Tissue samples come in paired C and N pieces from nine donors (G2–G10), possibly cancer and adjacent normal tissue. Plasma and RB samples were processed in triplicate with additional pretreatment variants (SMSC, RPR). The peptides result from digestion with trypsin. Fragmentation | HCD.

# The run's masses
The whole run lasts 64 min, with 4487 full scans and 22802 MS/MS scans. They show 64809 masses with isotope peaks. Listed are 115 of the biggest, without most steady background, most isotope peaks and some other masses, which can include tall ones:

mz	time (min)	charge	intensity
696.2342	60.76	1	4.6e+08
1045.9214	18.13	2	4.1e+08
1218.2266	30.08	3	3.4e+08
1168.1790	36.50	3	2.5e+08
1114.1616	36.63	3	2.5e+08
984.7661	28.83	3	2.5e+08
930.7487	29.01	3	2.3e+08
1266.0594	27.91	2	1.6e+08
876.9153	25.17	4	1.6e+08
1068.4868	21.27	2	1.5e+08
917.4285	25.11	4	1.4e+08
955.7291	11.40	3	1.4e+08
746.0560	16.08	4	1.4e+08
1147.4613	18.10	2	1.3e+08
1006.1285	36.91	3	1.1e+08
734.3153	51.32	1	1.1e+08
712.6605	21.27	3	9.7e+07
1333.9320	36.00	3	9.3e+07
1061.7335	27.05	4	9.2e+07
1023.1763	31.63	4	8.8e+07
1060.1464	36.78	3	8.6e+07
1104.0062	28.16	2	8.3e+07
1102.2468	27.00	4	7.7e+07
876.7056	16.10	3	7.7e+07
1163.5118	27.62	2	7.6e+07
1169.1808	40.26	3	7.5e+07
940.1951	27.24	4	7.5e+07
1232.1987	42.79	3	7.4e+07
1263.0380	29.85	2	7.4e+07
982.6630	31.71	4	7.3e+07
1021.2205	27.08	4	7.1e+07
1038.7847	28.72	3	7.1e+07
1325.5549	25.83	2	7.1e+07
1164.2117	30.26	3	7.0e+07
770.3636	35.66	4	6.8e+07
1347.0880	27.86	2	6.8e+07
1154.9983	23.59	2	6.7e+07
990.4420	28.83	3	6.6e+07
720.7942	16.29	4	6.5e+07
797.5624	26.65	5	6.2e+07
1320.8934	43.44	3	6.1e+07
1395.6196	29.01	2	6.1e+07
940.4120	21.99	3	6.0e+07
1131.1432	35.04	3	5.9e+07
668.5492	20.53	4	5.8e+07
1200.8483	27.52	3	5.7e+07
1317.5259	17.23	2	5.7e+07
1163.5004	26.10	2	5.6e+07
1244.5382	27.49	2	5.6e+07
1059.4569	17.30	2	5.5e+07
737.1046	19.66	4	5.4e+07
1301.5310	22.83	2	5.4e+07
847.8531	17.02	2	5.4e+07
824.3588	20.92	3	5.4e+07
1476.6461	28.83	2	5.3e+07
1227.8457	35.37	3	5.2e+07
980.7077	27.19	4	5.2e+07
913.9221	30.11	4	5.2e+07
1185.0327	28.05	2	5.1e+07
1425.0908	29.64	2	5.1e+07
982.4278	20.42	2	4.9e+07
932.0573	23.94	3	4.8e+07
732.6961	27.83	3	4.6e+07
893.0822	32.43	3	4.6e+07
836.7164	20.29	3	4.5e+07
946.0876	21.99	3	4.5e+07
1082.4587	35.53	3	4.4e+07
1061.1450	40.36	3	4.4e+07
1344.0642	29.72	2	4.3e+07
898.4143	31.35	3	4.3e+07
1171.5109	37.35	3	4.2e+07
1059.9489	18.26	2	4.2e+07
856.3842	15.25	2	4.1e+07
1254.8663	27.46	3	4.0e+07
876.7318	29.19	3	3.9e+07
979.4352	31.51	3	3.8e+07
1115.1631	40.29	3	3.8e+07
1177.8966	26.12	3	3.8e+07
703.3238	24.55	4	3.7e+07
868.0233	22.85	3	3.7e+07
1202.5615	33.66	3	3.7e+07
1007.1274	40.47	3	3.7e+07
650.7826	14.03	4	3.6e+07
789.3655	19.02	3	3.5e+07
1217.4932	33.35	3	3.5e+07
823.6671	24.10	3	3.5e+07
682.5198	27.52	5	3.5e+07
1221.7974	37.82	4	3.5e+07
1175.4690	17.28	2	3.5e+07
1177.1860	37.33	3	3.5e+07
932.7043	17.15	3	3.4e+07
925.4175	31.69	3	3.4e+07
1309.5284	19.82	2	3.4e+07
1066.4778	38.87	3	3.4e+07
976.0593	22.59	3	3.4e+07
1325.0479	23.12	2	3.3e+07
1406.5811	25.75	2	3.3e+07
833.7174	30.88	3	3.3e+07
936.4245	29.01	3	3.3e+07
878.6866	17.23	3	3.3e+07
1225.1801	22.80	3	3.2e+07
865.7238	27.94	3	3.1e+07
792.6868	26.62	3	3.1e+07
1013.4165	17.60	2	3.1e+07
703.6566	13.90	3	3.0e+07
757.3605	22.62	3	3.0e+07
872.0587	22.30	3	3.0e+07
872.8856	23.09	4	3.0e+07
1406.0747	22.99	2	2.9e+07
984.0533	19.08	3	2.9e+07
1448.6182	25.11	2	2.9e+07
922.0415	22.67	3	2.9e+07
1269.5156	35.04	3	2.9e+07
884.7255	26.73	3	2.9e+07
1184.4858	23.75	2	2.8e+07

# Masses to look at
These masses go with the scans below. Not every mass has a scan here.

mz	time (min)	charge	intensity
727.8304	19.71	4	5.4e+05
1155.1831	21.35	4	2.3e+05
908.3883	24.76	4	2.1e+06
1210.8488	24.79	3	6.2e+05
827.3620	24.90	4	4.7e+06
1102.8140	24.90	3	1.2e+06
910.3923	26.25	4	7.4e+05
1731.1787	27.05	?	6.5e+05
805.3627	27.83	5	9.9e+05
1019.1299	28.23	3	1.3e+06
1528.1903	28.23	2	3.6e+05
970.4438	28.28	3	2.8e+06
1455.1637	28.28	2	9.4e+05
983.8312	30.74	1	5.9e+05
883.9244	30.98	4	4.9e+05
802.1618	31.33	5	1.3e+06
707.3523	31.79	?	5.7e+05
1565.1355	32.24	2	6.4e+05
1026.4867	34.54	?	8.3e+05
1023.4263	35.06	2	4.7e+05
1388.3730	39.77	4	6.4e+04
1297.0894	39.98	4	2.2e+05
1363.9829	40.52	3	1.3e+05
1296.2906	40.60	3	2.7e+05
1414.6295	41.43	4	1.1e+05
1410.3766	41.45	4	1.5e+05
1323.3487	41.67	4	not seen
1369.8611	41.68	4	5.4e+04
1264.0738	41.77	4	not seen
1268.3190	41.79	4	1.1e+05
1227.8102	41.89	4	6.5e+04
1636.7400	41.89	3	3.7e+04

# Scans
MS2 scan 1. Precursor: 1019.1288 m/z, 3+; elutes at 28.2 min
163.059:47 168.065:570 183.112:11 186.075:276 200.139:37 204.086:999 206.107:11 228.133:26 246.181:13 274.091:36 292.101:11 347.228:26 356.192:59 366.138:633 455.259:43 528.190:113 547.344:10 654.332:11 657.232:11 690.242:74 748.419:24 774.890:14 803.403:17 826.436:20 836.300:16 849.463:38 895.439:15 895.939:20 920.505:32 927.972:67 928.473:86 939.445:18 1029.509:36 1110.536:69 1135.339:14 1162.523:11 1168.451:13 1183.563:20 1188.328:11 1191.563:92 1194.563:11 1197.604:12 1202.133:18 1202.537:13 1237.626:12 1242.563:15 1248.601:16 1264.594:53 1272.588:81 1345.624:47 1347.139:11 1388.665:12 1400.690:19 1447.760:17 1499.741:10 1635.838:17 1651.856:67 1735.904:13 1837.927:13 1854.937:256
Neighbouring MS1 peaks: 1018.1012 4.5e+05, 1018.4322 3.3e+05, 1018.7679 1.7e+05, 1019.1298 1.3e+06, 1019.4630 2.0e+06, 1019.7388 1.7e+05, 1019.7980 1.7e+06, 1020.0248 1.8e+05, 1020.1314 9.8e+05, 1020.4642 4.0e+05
Plausible peptides:
1. NLQVYNATSNSLTVK plus an N-glycan near 1404 Da; its composition is open	high, 90%
Peak identities:
| m/z | ion |
|---|---|
| 246.181 | y2 |
| 347.228 | y3 |
| 547.344 | y5 |
| 748.419 | y7 |
| 849.463 | y8 |
| 920.505 | y9 |
| 1197.604 | y11 |
| 228.133 | b2 |
| 356.192 | b3 |
| 455.259 | b4 |
| 803.403 | b7 |
| 1388.665 | b13-H2O |
| 200.139 | a2 |
| 168.065 | HexNAc-2H2O |
| 186.075 | HexNAc-H2O |
| 204.086 | HexNAc |
| 366.138 | HexHexNAc |
| 528.190 | Hex2HexNAc |
| 826.436 | Y0²⁺ |
| 927.972 | Y1²⁺ |
| 1029.509 | Y2²⁺ |
| 1110.536 | Y3²⁺ |
| 1191.563 | Y4²⁺ |
| 1272.588 | Y5²⁺ |
| 1651.856 | Y0 |
| 1854.937 | Y1 |
| 928.473 | Y1²⁺ isotope |

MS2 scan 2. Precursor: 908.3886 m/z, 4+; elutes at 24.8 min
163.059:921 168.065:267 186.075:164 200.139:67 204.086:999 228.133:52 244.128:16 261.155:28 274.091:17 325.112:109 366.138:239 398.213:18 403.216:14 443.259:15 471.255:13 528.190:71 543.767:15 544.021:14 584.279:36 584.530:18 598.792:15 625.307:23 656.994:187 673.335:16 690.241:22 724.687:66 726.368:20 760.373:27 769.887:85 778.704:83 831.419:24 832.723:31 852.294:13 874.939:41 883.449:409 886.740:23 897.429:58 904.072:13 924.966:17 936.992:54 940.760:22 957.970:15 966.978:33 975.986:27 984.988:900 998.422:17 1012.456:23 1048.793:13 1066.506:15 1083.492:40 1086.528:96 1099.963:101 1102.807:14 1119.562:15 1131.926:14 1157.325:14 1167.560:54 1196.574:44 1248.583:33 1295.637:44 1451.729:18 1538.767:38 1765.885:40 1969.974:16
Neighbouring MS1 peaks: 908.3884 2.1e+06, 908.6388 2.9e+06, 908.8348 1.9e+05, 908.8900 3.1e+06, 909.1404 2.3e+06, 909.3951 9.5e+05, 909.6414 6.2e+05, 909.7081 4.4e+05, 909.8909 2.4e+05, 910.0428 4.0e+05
Plausible peptides:
1. N[Glycan:HexNAc2Hex9]ISGVVLADHSGAFHNK	high, 90%
Peak identities:
| m/z | ion |
|---|---|
| 261.155 | y2 |
| 398.213 | y3 |
| 673.335 | y6 |
| 760.373 | y7 |
| 897.429 | y8 |
| 1012.456 | y9 |
| 1083.492 | y10 |
| 1196.574 | y11 |
| 598.792 | y11²⁺ |
| 1295.637 | y12 |
| 1451.729 | y14 |
| 726.368 | y14²⁺ |
| 1538.767 | y15 |
| 769.887 | y15²⁺ |
| 228.133 | b2 |
| 471.255 | b5 |
| 244.128 | y2-NH3 |
| 200.139 | a2 |
| 443.259 | a5 |
| 168.065 | HexNAc-2H2O |
| 186.075 | HexNAc-H2O |
| 204.086 | HexNAc |
| 366.138 | HexHexNAc |
| 528.190 | Hex2HexNAc |
| 543.767 | Y2⁴⁺ |
| 584.279 | Y3⁴⁺ |
| 656.994 | Y1³⁺ |
| 724.687 | Y2³⁺ |
| 778.704 | Y3³⁺ |
| 832.723 | Y4³⁺ |
| 883.449 | Y0²⁺ |
| 886.740 | Y5³⁺ |
| 984.988 | Y1²⁺ |
| 1086.528 | Y2²⁺ |
| 1167.560 | Y3²⁺ |
| 1248.583 | Y4²⁺ |
| 1765.885 | Y0 |
| 544.021 | Y2⁴⁺ isotope |
| 584.530 | Y3⁴⁺ isotope |

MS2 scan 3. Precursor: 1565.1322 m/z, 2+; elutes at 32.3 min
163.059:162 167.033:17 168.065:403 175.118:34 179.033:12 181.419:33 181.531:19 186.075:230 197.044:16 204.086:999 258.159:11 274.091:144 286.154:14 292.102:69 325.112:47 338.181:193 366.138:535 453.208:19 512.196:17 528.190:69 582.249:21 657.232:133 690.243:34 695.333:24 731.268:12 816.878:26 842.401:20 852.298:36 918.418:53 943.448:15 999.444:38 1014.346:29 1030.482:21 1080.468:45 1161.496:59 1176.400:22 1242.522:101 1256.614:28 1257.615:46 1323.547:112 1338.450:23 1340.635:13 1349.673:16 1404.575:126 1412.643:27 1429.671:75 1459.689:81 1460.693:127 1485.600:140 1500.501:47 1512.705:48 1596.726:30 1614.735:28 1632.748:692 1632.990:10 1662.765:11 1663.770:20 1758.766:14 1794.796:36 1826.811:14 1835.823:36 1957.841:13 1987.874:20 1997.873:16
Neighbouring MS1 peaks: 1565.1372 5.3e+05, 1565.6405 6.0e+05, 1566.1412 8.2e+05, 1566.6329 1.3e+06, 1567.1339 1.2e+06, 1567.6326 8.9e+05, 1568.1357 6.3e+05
Plausible peptides: none found

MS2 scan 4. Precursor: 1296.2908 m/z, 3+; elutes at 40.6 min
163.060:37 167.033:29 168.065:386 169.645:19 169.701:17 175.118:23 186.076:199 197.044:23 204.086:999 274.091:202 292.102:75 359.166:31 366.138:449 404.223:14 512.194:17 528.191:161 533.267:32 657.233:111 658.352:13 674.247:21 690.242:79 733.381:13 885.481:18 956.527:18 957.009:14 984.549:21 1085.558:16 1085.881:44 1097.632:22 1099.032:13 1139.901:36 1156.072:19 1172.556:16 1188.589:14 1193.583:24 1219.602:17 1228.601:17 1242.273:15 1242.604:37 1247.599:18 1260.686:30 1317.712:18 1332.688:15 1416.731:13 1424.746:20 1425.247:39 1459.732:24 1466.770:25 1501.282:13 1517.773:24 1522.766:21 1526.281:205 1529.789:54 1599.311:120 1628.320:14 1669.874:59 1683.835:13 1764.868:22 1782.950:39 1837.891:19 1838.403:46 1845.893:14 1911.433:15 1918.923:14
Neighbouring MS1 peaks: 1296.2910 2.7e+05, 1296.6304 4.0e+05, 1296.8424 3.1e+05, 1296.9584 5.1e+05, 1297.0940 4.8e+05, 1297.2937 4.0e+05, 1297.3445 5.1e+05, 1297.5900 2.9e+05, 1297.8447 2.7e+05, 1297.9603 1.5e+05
Plausible peptides:
1. RSDSVILNVLYGPDAPTISPLNTSYR, glycosylated (about 1038 Da of glycan, composition uncertain)	high, 90%
Peak identities:
| m/z | ion |
|---|---|
| 175.118 | y1 |
| 359.166 | b3 |
| 658.352 | b6 |
| 885.481 | b8 |
| 984.549 | b9 |
| 1097.632 | b10 |
| 1260.686 | b11 |
| 1317.712 | b12 |
| 1529.789 | b14 |
| 956.527 | b18²⁺ |
| 1416.731 | y13-H2O |
| 168.065 | HexNAc-2H2O |
| 186.076 | HexNAc-H2O |
| 204.086 | HexNAc |
| 366.138 | HexHexNAc |
| 512.194 | HexHexNAcFuc |
| 528.191 | Hex2HexNAc |
| 1085.558 | Y2³⁺ |
| 1193.583 | Y4³⁺ |
| 1247.599 | Y5³⁺ |
| 1424.746 | Y0²⁺ |
| 1526.281 | Y1²⁺ |
| 1599.311 | Y1+Fuc²⁺ |
| 1425.247 | Y0²⁺ isotope |

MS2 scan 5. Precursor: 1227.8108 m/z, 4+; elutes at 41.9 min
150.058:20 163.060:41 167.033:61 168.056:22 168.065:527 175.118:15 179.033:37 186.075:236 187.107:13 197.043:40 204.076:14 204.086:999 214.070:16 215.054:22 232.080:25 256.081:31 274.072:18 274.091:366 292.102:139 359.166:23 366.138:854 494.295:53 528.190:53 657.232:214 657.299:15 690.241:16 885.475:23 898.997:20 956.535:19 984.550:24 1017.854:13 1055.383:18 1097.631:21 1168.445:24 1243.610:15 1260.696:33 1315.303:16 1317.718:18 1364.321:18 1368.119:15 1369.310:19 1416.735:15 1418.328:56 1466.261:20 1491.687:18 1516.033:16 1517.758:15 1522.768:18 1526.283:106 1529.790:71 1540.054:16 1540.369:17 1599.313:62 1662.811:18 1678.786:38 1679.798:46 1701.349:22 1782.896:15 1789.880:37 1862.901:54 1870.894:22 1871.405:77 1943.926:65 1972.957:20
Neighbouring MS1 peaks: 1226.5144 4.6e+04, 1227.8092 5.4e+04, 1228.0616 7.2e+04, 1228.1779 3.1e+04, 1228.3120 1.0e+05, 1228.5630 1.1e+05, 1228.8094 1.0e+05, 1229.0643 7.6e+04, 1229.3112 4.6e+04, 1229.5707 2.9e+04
Plausible peptides:
1. RSDSVILNVLYGPDAPTISPLN[Glycan:HexNAc4Hex5Fuc1NeuAc1]TSYR	high, 90%
Peak identities:
| m/z | ion |
|---|---|
| 175.118 | y1 |
| 359.166 | b3 |
| 885.475 | b8 |
| 984.550 | b9 |
| 1097.631 | b10 |
| 1260.696 | b11 |
| 1317.718 | b12 |
| 1529.790 | b14 |
| 168.065 | HexNAc-2H2O |
| 186.075 | HexNAc-H2O |
| 204.086 | HexNAc |
| 274.091 | NeuAc-H2O |
| 292.102 | NeuAc |
| 366.138 | HexHexNAc |
| 528.190 | Hex2HexNAc |
| 657.232 | HexHexNAcNeuAc |
| 1017.854 | Y1³⁺ |
| 1526.283 | Y1²⁺ |
| 1599.313 | Y1+Fuc²⁺ |
| 1789.880 | Y4²⁺ |
| 1870.894 | Y5²⁺ |
| 187.107 | SV internal |
| 1871.405 | Y5²⁺ isotope |

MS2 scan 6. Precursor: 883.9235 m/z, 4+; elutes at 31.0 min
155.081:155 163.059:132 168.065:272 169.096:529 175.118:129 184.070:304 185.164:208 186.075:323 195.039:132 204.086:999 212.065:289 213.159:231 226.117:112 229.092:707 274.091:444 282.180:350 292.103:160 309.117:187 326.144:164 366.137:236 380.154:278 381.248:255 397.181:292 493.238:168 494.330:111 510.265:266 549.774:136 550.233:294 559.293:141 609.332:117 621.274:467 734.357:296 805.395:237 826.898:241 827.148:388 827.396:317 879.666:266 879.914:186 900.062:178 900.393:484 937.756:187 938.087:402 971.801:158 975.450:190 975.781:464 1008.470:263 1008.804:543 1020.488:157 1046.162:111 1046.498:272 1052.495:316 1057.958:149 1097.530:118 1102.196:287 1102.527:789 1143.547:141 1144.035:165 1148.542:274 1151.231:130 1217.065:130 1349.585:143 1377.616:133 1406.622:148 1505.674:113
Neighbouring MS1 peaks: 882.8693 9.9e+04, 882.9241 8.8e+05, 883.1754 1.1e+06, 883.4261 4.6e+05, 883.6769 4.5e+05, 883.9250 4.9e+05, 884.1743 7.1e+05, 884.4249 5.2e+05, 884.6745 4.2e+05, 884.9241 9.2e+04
Plausible peptides:
1. NNPAIVIIGNNGQIHYDH[Carbamidomethyl]QNDGASQALASC[Carbamidomethyl]QR	very low, 35%
2. NNPAIVIIGNNGQIH[Carbamidomethyl]YDHQNDGASQALASC[Carbamidomethyl]QR	very low, 35%
Peak identities, assuming the first:
| m/z | ion |
|---|---|
| 175.118 | y1 |
| 550.233 | y4 |
| 621.274 | y5 |
| 734.357 | y6 |
| 805.395 | y7 |
| 1020.488 | y9 |
| 1148.542 | y11 |
| 1377.616 | y13 |
| 1505.674 | y14 |
| 1057.958 | y18²⁺ |
| 1349.585 | y24²⁺ |
| 900.062 | y24³⁺ |
| 937.756 | y25³⁺ |
| 975.450 | y26³⁺ |
| 1008.470 | y27³⁺ |
| 1046.162 | y28³⁺ |
| 1102.196 | y30³⁺ |
| 826.898 | y30⁴⁺ |
| 229.092 | b2 |
| 326.144 | b3 |
| 397.181 | b4 |
| 510.265 | b5 |
| 609.332 | b6 |
| 212.065 | b2-NH3 |
| 309.117 | b3-NH3 |
| 380.154 | b4-NH3 |
| 493.238 | b5-NH3 |
| 879.666 | p-NH3⁴⁺ |
| 282.180 | PAI internal |
| 381.248 | PAIV internal |
| 494.330 | PAIVI internal |
| 827.148 | y30⁴⁺ isotope |
| 827.396 | y30⁴⁺ 2nd isotope |
| 879.914 | p-NH3⁴⁺ isotope |
| 900.393 | y24³⁺ isotope |
| 938.087 | y25³⁺ isotope |
| 975.781 | y26³⁺ isotope |
| 1008.804 | y27³⁺ isotope |
| 1046.498 | y28³⁺ isotope |
| 1102.527 | y30³⁺ isotope |

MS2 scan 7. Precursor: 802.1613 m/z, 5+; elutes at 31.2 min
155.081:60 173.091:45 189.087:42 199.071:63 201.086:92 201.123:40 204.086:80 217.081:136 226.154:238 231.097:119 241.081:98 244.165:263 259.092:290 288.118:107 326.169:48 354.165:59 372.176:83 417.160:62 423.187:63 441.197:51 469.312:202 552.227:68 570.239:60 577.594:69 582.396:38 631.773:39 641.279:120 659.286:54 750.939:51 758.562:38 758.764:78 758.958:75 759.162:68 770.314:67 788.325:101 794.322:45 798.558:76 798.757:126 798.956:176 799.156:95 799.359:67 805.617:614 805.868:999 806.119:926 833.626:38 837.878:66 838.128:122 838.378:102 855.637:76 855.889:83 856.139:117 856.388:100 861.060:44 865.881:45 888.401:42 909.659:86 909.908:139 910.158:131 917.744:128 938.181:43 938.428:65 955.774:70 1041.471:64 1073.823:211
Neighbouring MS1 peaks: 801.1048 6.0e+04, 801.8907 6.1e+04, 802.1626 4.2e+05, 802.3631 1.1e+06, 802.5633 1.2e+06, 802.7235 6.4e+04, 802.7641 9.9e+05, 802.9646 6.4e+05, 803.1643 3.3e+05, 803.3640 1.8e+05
Plausible peptides:
1. EEISEAEPGGGSLGDGRPPEESAHEMMEEEEEIPKPK	high, 90%
Peak identities:
| m/z | ion |
|---|---|
| 244.165 | y2 |
| 469.312 | y4 |
| 582.396 | y5 |
| 917.744 | y24³⁺ |
| 1041.471 | y29³⁺ |
| 1073.823 | y30³⁺ |
| 259.092 | b2 |
| 372.176 | b3 |
| 659.286 | b6 |
| 788.325 | b7 |
| 226.154 | y2-H2O |
| 241.081 | b2-H2O |
| 354.165 | b3-H2O |
| 441.197 | b4-H2O |
| 570.239 | b5-H2O |
| 641.279 | b6-H2O |
| 770.314 | b7-H2O |
| 909.908 | b19-NH3²⁺ |
| 231.097 | a2 |
| 798.558 | p-H2O⁵⁺ |
| 798.757 | p-NH3⁵⁺ |
| 288.118 | SEA internal |
| 417.160 | SEAE internal |
| 798.956 | p-NH3⁵⁺ isotope |
| 799.156 | p-NH3⁵⁺ 2nd isotope |
| 799.359 | p-NH3⁵⁺ 3rd isotope |

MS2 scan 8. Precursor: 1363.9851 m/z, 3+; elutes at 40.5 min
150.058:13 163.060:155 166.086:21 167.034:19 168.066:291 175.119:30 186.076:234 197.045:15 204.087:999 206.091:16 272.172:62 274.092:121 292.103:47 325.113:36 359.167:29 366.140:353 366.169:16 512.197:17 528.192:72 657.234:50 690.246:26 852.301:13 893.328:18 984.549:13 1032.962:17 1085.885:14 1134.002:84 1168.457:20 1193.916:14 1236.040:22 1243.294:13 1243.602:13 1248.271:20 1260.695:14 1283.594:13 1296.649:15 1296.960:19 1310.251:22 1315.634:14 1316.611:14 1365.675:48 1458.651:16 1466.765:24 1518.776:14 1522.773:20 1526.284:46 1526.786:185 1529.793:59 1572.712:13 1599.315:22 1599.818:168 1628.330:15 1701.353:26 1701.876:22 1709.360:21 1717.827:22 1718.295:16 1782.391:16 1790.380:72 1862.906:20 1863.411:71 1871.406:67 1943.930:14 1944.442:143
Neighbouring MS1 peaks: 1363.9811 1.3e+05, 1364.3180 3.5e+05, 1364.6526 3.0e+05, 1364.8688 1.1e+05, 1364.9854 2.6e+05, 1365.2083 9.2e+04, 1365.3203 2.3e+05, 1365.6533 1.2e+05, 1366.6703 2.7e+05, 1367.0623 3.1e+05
Plausible peptides:
1. RSDSVILNVLYGPDAPTISPLNTSYR plus an N-glycan near 1241 Da; its composition is open	high, 90%
Peak identities:
| m/z | ion |
|---|---|
| 175.119 | y1 |
| 359.167 | b3 |
| 984.549 | b9 |
| 1260.695 | b11 |
| 1529.793 | b14 |
| 168.066 | HexNAc-2H2O |
| 186.076 | HexNAc-H2O |
| 204.087 | HexNAc |
| 366.140 | HexHexNAc |
| 512.197 | HexHexNAcFuc |
| 528.192 | Hex2HexNAc |
| 1526.284 | Y1²⁺ |
| 1599.315 | Y1+Fuc²⁺ |

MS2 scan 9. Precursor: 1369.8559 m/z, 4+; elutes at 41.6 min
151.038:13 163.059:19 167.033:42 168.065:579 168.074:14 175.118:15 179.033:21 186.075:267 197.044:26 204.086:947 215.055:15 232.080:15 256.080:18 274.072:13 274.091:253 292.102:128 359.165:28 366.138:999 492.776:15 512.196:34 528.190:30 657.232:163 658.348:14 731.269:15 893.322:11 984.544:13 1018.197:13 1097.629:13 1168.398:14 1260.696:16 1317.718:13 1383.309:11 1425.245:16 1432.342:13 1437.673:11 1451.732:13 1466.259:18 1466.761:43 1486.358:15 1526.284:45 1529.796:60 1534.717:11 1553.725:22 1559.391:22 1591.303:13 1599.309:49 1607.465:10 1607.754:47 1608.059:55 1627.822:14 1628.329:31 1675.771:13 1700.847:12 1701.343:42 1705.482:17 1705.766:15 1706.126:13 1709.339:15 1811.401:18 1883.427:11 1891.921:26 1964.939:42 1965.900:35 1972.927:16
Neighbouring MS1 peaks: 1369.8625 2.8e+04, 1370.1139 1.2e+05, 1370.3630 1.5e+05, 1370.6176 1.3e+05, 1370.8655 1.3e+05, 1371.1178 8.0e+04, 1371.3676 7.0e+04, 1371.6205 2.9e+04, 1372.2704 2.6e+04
Plausible peptides:
1. RSDSVILNVLYGPDAPTISPLNTSYR, glycosylated (about 2628 Da of glycan, composition uncertain)	high, 90%
Peak identities:
| m/z | ion |
|---|---|
| 175.118 | y1 |
| 359.165 | b3 |
| 658.348 | b6 |
| 984.544 | b9 |
| 492.776 | b9²⁺ |
| 1097.629 | b10 |
| 1260.696 | b11 |
| 1317.718 | b12 |
| 1529.796 | b14 |
| 168.065 | HexNAc-2H2O |
| 186.075 | HexNAc-H2O |
| 204.086 | HexNAc |
| 274.091 | NeuAc-H2O |
| 292.102 | NeuAc |
| 366.138 | HexHexNAc |
| 512.196 | HexHexNAcFuc |
| 528.190 | Hex2HexNAc |
| 657.232 | HexHexNAcNeuAc |
| 1526.284 | Y1²⁺ |
| 1599.309 | Y1+Fuc²⁺ |
| 1627.822 | Y2²⁺ |
| 1700.847 | Y2+Fuc²⁺ |
| 1628.329 | Y2²⁺ isotope |
| 1701.343 | Y2+Fuc²⁺ isotope |

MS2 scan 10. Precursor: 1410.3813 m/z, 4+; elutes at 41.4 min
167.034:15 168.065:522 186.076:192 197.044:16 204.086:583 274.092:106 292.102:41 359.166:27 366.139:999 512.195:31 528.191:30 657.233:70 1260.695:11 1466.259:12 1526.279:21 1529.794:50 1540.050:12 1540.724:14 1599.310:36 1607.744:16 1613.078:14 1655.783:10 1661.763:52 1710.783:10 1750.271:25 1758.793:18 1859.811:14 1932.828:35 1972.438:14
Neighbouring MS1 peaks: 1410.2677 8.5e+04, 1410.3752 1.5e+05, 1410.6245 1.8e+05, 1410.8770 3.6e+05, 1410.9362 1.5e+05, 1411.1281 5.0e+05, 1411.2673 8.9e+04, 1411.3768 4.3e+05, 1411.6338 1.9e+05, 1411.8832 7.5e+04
Plausible peptides: unidentified

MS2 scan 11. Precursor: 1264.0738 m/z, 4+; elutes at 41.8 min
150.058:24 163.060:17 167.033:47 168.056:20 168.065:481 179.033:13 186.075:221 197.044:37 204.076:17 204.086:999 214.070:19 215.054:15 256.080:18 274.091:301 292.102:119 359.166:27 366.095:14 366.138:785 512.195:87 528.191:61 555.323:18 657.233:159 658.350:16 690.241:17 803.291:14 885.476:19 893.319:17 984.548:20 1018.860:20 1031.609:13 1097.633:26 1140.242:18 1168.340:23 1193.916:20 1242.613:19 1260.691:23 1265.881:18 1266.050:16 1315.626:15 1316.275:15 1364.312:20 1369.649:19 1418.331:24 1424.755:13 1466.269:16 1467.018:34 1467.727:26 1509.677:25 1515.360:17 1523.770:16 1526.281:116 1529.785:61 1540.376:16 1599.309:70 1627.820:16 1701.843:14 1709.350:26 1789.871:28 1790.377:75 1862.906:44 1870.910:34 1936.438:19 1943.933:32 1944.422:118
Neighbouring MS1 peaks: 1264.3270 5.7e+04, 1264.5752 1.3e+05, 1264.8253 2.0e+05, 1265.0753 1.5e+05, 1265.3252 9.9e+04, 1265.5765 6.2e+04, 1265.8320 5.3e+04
Plausible peptides:
1. RSDSVILNVLYGPDAPTISPLNTSYR carrying about 2205 Da of N-glycan of unsettled composition	high, 90%
Peak identities:
| m/z | ion |
|---|---|
| 359.166 | b3 |
| 658.350 | b6 |
| 885.476 | b8 |
| 984.548 | b9 |
| 1097.633 | b10 |
| 1260.691 | b11 |
| 1529.785 | b14 |
| 168.065 | HexNAc-2H2O |
| 186.075 | HexNAc-H2O |
| 204.086 | HexNAc |
| 274.091 | NeuAc-H2O |
| 292.102 | NeuAc |
| 366.138 | HexHexNAc |
| 528.191 | Hex2HexNAc |
| 657.233 | HexHexNAcNeuAc |
| 1526.281 | Y1²⁺ |
| 1627.820 | Y2²⁺ |
| 1789.871 | Y4²⁺ |
| 1870.910 | Y5²⁺ |
| 1790.377 | Y4²⁺ isotope |

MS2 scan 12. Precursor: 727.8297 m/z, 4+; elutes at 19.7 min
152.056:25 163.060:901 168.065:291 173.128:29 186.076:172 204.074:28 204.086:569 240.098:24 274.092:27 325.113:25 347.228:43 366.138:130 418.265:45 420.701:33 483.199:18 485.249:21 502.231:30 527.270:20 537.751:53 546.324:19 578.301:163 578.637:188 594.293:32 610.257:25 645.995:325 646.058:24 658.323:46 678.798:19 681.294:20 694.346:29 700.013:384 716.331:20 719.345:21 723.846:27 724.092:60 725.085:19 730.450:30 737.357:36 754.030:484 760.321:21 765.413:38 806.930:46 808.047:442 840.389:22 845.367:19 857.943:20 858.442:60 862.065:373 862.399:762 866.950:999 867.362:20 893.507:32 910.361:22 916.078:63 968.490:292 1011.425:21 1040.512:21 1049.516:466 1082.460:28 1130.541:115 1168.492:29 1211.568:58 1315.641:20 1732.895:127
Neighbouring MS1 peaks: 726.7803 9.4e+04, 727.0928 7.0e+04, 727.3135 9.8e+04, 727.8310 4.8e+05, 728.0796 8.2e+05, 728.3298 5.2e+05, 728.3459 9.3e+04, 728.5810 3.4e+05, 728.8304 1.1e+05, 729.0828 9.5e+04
Plausible peptides:
1. RN[Glycan:HexNAc2Hex6]QTHYALQASLK	high, 90%
Peak identities:
| m/z | ion |
|---|---|
| 347.228 | y3 |
| 418.265 | y4 |
| 546.324 | y5 |
| 730.450 | y7 |
| 893.507 | y8 |
| 168.065 | HexNAc-2H2O |
| 186.076 | HexNAc-H2O |
| 204.086 | HexNAc |
| 366.138 | HexHexNAc |
| 578.301 | Y1³⁺ |
| 645.995 | Y2³⁺ |
| 700.013 | Y3³⁺ |
| 754.030 | Y4³⁺ |
| 765.413 | Y0²⁺ |
| 808.047 | Y5³⁺ |
| 866.950 | Y1²⁺ |
| 968.490 | Y2²⁺ |
| 1049.516 | Y3²⁺ |
| 1130.541 | Y4²⁺ |
| 1211.568 | Y5²⁺ |
| 1732.895 | Y1 |
| 485.249 | HYAL internal |
| 578.637 | Y1³⁺ isotope |

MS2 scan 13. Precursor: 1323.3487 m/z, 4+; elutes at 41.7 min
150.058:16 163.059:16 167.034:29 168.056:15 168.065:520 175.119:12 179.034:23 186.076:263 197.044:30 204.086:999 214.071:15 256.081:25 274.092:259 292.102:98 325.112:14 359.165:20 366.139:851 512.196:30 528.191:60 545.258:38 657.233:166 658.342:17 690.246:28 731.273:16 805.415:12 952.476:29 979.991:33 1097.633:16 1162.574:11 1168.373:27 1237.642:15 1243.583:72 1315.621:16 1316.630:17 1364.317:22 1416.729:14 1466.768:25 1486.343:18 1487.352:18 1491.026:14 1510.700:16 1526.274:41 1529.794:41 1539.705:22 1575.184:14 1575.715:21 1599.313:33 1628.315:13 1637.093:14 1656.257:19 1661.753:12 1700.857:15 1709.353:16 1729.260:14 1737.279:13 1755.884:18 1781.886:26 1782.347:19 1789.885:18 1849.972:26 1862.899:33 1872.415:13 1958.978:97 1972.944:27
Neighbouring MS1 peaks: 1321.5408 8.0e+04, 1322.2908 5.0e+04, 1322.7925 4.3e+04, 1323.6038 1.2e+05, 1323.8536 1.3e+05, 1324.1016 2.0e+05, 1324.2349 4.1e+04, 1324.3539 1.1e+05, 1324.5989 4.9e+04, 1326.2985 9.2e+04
Plausible peptides:
1. RSDSVILNVLYGPDAPTISPLNTSYR carrying about 2442 Da of N-glycan of unsettled composition	high, 90%
Peak identities:
| m/z | ion |
|---|---|
| 175.119 | y1 |
| 359.165 | b3 |
| 545.258 | b5 |
| 658.342 | b6 |
| 1097.633 | b10 |
| 1529.794 | b14 |
| 1416.729 | y13-H2O |
| 1781.886 | b17-NH3 |
| 168.065 | HexNAc-2H2O |
| 186.076 | HexNAc-H2O |
| 204.086 | HexNAc |
| 366.139 | HexHexNAc |
| 512.196 | HexHexNAcFuc |
| 528.191 | Hex2HexNAc |
| 1526.274 | Y1²⁺ |
| 1599.313 | Y1+Fuc²⁺ |
| 1700.857 | Y2+Fuc²⁺ |
| 1789.885 | Y4²⁺ |

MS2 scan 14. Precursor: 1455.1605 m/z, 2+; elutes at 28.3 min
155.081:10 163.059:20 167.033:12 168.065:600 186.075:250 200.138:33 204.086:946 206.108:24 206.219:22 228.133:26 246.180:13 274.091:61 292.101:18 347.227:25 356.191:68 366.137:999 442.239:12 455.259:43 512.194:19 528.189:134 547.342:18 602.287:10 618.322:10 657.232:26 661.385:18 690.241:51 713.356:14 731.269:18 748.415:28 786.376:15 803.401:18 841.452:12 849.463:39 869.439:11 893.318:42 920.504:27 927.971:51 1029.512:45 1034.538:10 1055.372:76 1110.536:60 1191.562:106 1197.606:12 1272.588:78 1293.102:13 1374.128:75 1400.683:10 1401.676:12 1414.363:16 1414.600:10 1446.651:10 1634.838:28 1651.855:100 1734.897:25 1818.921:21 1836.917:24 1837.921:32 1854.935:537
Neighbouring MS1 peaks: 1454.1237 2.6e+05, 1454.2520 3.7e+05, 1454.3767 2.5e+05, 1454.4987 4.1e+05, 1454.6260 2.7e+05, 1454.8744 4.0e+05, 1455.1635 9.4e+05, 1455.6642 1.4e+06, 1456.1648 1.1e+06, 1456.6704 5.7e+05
Plausible peptides:
1. NLQVYNATSNSLTVK carrying about 1257 Da of N-glycan of unsettled composition	high, 90%
Peak identities:
| m/z | ion |
|---|---|
| 246.180 | y2 |
| 347.227 | y3 |
| 547.342 | y5 |
| 661.385 | y6 |
| 748.415 | y7 |
| 849.463 | y8 |
| 920.504 | y9 |
| 1034.538 | y10 |
| 1197.606 | y11 |
| 228.133 | b2 |
| 356.191 | b3 |
| 455.259 | b4 |
| 618.322 | b5 |
| 803.401 | b7 |
| 786.376 | b7-NH3 |
| 200.138 | a2 |
| 168.065 | HexNAc-2H2O |
| 186.075 | HexNAc-H2O |
| 204.086 | HexNAc |
| 366.137 | HexHexNAc |
| 528.189 | Hex2HexNAc |
| 927.971 | Y1²⁺ |
| 1029.512 | Y2²⁺ |
| 1110.536 | Y3²⁺ |
| 1191.562 | Y4²⁺ |
| 1272.588 | Y5²⁺ |
| 1651.855 | Y0 |
| 1854.935 | Y1 |

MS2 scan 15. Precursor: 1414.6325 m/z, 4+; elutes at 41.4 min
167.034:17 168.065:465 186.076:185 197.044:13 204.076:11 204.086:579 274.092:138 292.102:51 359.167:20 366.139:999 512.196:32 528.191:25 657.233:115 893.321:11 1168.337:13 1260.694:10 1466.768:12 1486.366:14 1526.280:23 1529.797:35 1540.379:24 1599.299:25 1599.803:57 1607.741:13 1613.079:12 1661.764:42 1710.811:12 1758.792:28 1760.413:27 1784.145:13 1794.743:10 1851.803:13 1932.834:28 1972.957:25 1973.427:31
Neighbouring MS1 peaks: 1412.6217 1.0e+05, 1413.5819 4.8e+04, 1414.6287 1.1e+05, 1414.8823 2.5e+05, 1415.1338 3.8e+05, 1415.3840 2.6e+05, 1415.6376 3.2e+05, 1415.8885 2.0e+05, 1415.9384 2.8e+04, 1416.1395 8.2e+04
Plausible peptides: not identified

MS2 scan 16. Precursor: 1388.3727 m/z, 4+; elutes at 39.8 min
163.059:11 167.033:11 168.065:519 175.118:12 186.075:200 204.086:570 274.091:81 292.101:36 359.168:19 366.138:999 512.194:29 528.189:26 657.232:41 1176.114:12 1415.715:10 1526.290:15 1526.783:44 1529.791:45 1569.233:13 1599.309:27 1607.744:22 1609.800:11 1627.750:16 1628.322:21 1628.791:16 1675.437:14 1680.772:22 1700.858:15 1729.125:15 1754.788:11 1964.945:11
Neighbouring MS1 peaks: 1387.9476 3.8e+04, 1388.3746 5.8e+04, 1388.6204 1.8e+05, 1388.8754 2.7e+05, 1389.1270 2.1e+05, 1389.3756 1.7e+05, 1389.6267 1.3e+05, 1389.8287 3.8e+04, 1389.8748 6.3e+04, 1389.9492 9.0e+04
Plausible peptides: unidentified

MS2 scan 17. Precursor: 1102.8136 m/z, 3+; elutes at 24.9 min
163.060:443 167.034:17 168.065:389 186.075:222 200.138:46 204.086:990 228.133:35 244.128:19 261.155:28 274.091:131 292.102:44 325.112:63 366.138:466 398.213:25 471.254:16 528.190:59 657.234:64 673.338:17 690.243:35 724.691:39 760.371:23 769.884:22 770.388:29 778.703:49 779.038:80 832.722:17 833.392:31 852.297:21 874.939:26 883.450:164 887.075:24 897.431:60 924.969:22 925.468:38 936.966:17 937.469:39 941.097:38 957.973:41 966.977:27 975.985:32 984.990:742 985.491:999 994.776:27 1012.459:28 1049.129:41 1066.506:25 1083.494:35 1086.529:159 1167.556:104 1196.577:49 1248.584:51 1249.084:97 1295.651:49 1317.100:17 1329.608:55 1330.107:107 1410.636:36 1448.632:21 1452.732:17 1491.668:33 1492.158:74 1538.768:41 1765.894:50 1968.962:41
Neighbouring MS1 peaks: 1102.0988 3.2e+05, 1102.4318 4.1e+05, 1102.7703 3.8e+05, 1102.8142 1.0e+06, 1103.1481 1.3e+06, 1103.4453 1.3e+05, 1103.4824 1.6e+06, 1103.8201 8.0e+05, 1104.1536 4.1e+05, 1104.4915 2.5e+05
Plausible peptides:
1. NISGVVLADHSGAFHNK with an N-glycan of about 1541 Da, composition not settled	high, 90%
Peak identities:
| m/z | ion |
|---|---|
| 261.155 | y2 |
| 398.213 | y3 |
| 673.338 | y6 |
| 760.371 | y7 |
| 897.431 | y8 |
| 1012.459 | y9 |
| 1083.494 | y10 |
| 1196.577 | y11 |
| 1295.651 | y12 |
| 1538.768 | y15 |
| 769.884 | y15²⁺ |
| 228.133 | b2 |
| 471.254 | b5 |
| 244.128 | y2-NH3 |
| 200.138 | a2 |
| 168.065 | HexNAc-2H2O |
| 186.075 | HexNAc-H2O |
| 204.086 | HexNAc |
| 366.138 | HexHexNAc |
| 528.190 | Hex2HexNAc |
| 724.691 | Y2³⁺ |
| 778.703 | Y3³⁺ |
| 832.722 | Y4³⁺ |
| 883.450 | Y0²⁺ |
| 984.990 | Y1²⁺ |
| 1086.529 | Y2²⁺ |
| 1167.556 | Y3²⁺ |
| 1248.584 | Y4²⁺ |
| 1329.608 | Y5²⁺ |
| 1765.894 | Y0 |
| 1968.962 | Y1 |
| 770.388 | y15²⁺ isotope |
| 779.038 | Y3³⁺ isotope |
| 985.491 | Y1²⁺ isotope |
| 1249.084 | Y4²⁺ isotope |
| 1330.107 | Y5²⁺ isotope |

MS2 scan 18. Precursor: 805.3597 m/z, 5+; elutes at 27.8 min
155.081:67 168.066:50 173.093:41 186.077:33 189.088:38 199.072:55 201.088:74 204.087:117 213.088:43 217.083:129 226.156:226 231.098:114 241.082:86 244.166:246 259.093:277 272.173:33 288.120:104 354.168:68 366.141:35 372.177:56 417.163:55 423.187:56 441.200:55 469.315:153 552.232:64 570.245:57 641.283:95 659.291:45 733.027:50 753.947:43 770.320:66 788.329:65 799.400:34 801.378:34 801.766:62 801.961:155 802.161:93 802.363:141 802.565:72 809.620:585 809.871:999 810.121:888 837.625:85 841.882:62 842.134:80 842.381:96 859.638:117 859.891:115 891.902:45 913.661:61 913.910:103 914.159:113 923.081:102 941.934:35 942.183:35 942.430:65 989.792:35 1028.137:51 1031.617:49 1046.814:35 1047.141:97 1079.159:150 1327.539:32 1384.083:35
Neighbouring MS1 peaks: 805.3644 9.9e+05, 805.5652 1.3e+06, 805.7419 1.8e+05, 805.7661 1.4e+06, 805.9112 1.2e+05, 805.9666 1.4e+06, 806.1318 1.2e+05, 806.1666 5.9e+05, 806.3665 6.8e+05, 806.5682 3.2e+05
Plausible peptides:
1. EEISEAEPGGGSLGDGRPPEESAHEMM[Oxidation]EEEEEIPKPK	low, 50%
2. EEISEAEPGGGSLGDGRPPEESAHEM[Oxidation]MEEEEEIPKPK	low, 40%
Peak identities, assuming the first:
| m/z | ion |
|---|---|
| 244.166 | y2 |
| 469.315 | y4 |
| 923.081 | y24³⁺ |
| 989.792 | y26³⁺ |
| 1046.814 | y29³⁺ |
| 1079.159 | y30³⁺ |
| 259.093 | b2 |
| 372.177 | b3 |
| 659.291 | b6 |
| 788.329 | b7 |
| 226.156 | y2-H2O |
| 241.082 | b2-H2O |
| 354.168 | b3-H2O |
| 441.200 | b4-H2O |
| 570.245 | b5-H2O |
| 641.283 | b6-H2O |
| 770.320 | b7-H2O |
| 231.098 | a2 |
| 801.766 | p-H2O⁵⁺ |
| 801.961 | p-NH3⁵⁺ |
| 288.120 | SEA internal |
| 417.163 | SEAE internal |
| 802.161 | p-NH3⁵⁺ isotope |
| 802.363 | p-NH3⁵⁺ 2nd isotope |
| 802.565 | p-NH3⁵⁺ 3rd isotope |
| 1047.141 | y29³⁺ isotope |

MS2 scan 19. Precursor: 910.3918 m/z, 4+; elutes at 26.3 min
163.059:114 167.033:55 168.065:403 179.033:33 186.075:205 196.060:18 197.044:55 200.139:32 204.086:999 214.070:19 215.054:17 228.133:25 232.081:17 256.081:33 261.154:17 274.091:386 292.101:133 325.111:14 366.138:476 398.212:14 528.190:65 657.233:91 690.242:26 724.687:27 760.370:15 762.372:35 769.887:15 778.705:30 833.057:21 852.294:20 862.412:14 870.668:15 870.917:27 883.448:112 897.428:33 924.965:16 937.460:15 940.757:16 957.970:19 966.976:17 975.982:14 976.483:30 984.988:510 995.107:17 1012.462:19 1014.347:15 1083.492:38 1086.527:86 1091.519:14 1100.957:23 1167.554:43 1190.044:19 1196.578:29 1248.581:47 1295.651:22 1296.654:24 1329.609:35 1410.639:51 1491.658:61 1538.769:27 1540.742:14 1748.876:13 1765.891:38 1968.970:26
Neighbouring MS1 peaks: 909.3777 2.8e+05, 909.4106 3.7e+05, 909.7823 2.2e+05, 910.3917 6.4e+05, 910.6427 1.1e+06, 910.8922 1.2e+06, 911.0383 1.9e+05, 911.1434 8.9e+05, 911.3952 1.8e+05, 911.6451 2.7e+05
Plausible peptides:
1. N[Glycan:HexNAc3Hex6NeuAc1]ISGVVLADHSGAFHNK	high, 90%
Peak identities:
| m/z | ion |
|---|---|
| 261.154 | y2 |
| 398.212 | y3 |
| 760.370 | y7 |
| 897.428 | y8 |
| 1012.462 | y9 |
| 1083.492 | y10 |
| 1196.578 | y11 |
| 1295.651 | y12 |
| 1538.769 | y15 |
| 769.887 | y15²⁺ |
| 228.133 | b2 |
| 200.139 | a2 |
| 168.065 | HexNAc-2H2O |
| 186.075 | HexNAc-H2O |
| 204.086 | HexNAc |
| 274.091 | NeuAc-H2O |
| 292.101 | NeuAc |
| 366.138 | HexHexNAc |
| 528.190 | Hex2HexNAc |
| 657.233 | HexHexNAcNeuAc |
| 724.687 | Y2³⁺ |
| 778.705 | Y3³⁺ |
| 883.448 | Y0²⁺ |
| 984.988 | Y1²⁺ |
| 1086.527 | Y2²⁺ |
| 1167.554 | Y3²⁺ |
| 1248.581 | Y4²⁺ |
| 1329.609 | Y5²⁺ |
| 1765.891 | Y0 |
| 1968.970 | Y1 |
| 1296.654 | y12 isotope |

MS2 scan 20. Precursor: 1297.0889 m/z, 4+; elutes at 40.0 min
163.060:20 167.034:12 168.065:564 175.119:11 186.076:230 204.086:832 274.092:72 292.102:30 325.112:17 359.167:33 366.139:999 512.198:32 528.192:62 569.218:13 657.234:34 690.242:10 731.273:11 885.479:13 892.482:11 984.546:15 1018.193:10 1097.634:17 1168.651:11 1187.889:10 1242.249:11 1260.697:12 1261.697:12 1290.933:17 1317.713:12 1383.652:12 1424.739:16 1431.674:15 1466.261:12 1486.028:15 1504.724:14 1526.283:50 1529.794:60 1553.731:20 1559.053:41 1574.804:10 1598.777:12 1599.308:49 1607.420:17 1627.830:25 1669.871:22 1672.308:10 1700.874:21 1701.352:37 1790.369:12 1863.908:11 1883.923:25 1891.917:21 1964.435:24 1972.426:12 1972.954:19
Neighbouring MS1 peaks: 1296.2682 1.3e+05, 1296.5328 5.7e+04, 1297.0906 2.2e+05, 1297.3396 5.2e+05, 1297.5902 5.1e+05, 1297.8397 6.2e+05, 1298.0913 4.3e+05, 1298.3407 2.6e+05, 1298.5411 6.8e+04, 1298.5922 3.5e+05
Plausible peptides:
1. RSDSVILNVLYGPDAPTISPLNTSYR plus an N-glycan near 2337 Da; its composition is open	high, 90%
Peak identities:
| m/z | ion |
|---|---|
| 175.119 | y1 |
| 359.167 | b3 |
| 885.479 | b8 |
| 984.546 | b9 |
| 1097.634 | b10 |
| 1260.697 | b11 |
| 1317.713 | b12 |
| 1529.794 | b14 |
| 168.065 | HexNAc-2H2O |
| 186.076 | HexNAc-H2O |
| 204.086 | HexNAc |
| 366.139 | HexHexNAc |
| 512.198 | HexHexNAcFuc |
| 528.192 | Hex2HexNAc |
| 1424.739 | Y0²⁺ |
| 1526.283 | Y1²⁺ |
| 1599.308 | Y1+Fuc²⁺ |
| 1627.830 | Y2²⁺ |
| 1261.697 | b11 isotope |

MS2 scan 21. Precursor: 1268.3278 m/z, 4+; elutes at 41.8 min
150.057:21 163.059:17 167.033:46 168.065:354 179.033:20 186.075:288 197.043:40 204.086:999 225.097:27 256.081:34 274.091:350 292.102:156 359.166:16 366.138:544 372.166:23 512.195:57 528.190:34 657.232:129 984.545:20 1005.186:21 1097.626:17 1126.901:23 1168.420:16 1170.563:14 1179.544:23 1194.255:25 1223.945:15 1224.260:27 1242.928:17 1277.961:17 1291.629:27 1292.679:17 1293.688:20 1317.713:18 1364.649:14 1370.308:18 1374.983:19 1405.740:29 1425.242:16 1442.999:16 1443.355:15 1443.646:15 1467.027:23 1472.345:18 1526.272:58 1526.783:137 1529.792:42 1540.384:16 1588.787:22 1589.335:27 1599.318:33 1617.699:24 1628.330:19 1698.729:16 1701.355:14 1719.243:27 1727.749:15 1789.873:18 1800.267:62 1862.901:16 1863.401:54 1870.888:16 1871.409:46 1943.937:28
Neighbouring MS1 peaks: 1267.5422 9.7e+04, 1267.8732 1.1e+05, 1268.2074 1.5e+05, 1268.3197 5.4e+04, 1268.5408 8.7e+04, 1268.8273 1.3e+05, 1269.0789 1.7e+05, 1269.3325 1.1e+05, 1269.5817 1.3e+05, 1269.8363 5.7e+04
Plausible peptides:
1. RSDSVILNVLYGPDAPTISPLN[Glycan:HexNAc4Hex6Fuc1NeuAc1]TSYR	high, 90%
Peak identities:
| m/z | ion |
|---|---|
| 1588.787 | y15 |
| 359.166 | b3 |
| 984.545 | b9 |
| 1097.626 | b10 |
| 1317.713 | b12 |
| 1529.792 | b14 |
| 168.065 | HexNAc-2H2O |
| 186.075 | HexNAc-H2O |
| 204.086 | HexNAc |
| 274.091 | NeuAc-H2O |
| 292.102 | NeuAc |
| 366.138 | HexHexNAc |
| 512.195 | HexHexNAcFuc |
| 528.190 | Hex2HexNAc |
| 657.232 | HexHexNAcNeuAc |
| 1526.272 | Y1²⁺ |
| 1599.318 | Y1+Fuc²⁺ |
| 1789.873 | Y4²⁺ |
| 1870.888 | Y5²⁺ |
| 1526.783 | Y1²⁺ isotope |

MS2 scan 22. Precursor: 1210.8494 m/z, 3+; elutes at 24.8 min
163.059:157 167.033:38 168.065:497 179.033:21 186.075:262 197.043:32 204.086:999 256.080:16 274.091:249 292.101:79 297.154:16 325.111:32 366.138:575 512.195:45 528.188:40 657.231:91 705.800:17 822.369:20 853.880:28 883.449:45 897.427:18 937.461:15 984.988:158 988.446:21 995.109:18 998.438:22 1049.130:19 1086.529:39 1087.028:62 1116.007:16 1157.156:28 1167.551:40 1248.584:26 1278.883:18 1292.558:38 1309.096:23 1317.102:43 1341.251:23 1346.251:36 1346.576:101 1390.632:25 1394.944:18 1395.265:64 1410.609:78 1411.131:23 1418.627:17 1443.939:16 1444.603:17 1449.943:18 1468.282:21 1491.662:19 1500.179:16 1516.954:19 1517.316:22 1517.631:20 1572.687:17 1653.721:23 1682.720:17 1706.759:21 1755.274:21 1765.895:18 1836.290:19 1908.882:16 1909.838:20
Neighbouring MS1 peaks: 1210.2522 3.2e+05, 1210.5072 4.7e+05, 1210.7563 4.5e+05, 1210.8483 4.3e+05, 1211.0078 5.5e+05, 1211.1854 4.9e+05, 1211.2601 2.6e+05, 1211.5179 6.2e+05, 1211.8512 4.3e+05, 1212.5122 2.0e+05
Plausible peptides: none found

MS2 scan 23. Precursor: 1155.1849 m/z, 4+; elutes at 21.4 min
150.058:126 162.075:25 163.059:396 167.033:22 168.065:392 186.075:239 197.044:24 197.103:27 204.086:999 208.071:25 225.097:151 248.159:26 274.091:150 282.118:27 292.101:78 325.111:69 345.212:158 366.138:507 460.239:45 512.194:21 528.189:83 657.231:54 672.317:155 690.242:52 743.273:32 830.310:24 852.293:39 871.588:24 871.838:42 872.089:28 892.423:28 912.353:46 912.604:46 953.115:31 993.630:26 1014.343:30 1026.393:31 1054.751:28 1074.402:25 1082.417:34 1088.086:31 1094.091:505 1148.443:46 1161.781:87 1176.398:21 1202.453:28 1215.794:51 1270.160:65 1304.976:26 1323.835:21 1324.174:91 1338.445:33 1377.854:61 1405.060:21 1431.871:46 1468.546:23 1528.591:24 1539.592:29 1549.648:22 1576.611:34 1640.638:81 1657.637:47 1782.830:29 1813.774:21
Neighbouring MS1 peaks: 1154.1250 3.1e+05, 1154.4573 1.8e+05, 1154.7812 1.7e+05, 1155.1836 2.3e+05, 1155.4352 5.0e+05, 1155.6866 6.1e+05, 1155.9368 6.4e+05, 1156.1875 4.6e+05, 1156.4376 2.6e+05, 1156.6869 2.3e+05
Plausible peptides:
1. SHGC[Carbamidomethyl]TAEGLC[Carbamidomethyl]C[Carbamidomethyl]HSEC[Carbamidomethyl]LGNC[Carbamidomethyl]SQPDDPTK plus an N-glycan near 1541 Da; its composition is open	high, 90%
Peak identities:
| m/z | ion |
|---|---|
| 248.159 | y2 |
| 345.212 | y3 |
| 460.239 | y4 |
| 672.317 | y6 |
| 225.097 | b2 |
| 282.118 | b3 |
| 743.273 | b7 |
| 1074.402 | y18-NH3²⁺ |
| 197.103 | a2 |
| 168.065 | HexNAc-2H2O |
| 186.075 | HexNAc-H2O |
| 204.086 | HexNAc |
| 366.138 | HexHexNAc |
| 528.189 | Hex2HexNAc |
| 871.588 | Y2⁴⁺ |
| 1026.393 | Y0³⁺ |
| 1094.091 | Y1³⁺ |
| 1161.781 | Y2³⁺ |
| 1215.794 | Y3³⁺ |
| 1323.835 | Y5³⁺ |
| 1640.638 | Y1²⁺ |
| 871.838 | Y2⁴⁺ isotope |
| 872.089 | Y2⁴⁺ 2nd isotope |
| 1324.174 | Y5³⁺ isotope |

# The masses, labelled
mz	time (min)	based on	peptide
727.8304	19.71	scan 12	RN[Glycan:HexNAc2Hex6]QTHYALQASLK
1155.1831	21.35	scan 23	SHGC[Carbamidomethyl]TAEGLC[Carbamidomethyl]C[Carbamidomethyl]HSEC[Carbamidomethyl]LGNC[Carbamidomethyl]SQPDDPTK, glycosylated (about 1541 Da of glycan, composition uncertain)
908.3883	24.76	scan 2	N[Glycan:HexNAc2Hex9]ISGVVLADHSGAFHNK
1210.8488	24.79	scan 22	no label
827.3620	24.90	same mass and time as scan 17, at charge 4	NISGVVLADHSGAFHNK with an N-glycan of about 1541 Da, composition not settled
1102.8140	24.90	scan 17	NISGVVLADHSGAFHNK with an N-glycan of about 1541 Da, composition not settled
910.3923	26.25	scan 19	N[Glycan:HexNAc3Hex6NeuAc1]ISGVVLADHSGAFHNK
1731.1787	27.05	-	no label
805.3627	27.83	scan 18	EEISEAEPGGGSLGDGRPPEESAHEMM[Oxidation]EEEEEIPKPK (site uncertain)
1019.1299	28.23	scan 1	NLQVYNATSNSLTVK carrying about 1404 Da of N-glycan of unsettled composition
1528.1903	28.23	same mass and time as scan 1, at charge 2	NLQVYNATSNSLTVK plus an N-glycan near 1404 Da; its composition is open
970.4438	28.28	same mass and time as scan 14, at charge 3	NLQVYNATSNSLTVK with an N-glycan of about 1257 Da, composition not settled
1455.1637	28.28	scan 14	NLQVYNATSNSLTVK plus an N-glycan near 1257 Da; its composition is open
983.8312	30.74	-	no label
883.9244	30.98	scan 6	NNPAIVIIGNNGQIHYDH[Carbamidomethyl]QNDGASQALASC[Carbamidomethyl]QR (only a guess)
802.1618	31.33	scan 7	EEISEAEPGGGSLGDGRPPEESAHEMMEEEEEIPKPK
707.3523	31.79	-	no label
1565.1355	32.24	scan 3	no label
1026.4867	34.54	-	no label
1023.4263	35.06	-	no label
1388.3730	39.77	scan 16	no label
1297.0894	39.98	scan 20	RSDSVILNVLYGPDAPTISPLNTSYR with an N-glycan of about 2337 Da, composition not settled
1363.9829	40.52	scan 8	RSDSVILNVLYGPDAPTISPLNTSYR plus an N-glycan near 1241 Da; its composition is open
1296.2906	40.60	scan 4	RSDSVILNVLYGPDAPTISPLNTSYR plus an N-glycan near 1038 Da; its composition is open
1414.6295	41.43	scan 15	no label
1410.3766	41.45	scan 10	no label
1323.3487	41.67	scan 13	RSDSVILNVLYGPDAPTISPLNTSYR with an N-glycan of about 2442 Da, composition not settled
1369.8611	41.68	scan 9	RSDSVILNVLYGPDAPTISPLNTSYR carrying about 2628 Da of N-glycan of unsettled composition
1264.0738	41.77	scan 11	RSDSVILNVLYGPDAPTISPLNTSYR carrying about 2205 Da of N-glycan of unsettled composition
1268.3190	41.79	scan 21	RSDSVILNVLYGPDAPTISPLN[Glycan:HexNAc4Hex6Fuc1NeuAc1]TSYR
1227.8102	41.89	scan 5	RSDSVILNVLYGPDAPTISPLN[Glycan:HexNAc4Hex5Fuc1NeuAc1]TSYR
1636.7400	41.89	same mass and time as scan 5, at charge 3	RSDSVILNVLYGPDAPTISPLN[Glycan:HexNAc4Hex5Fuc1NeuAc1]TSYR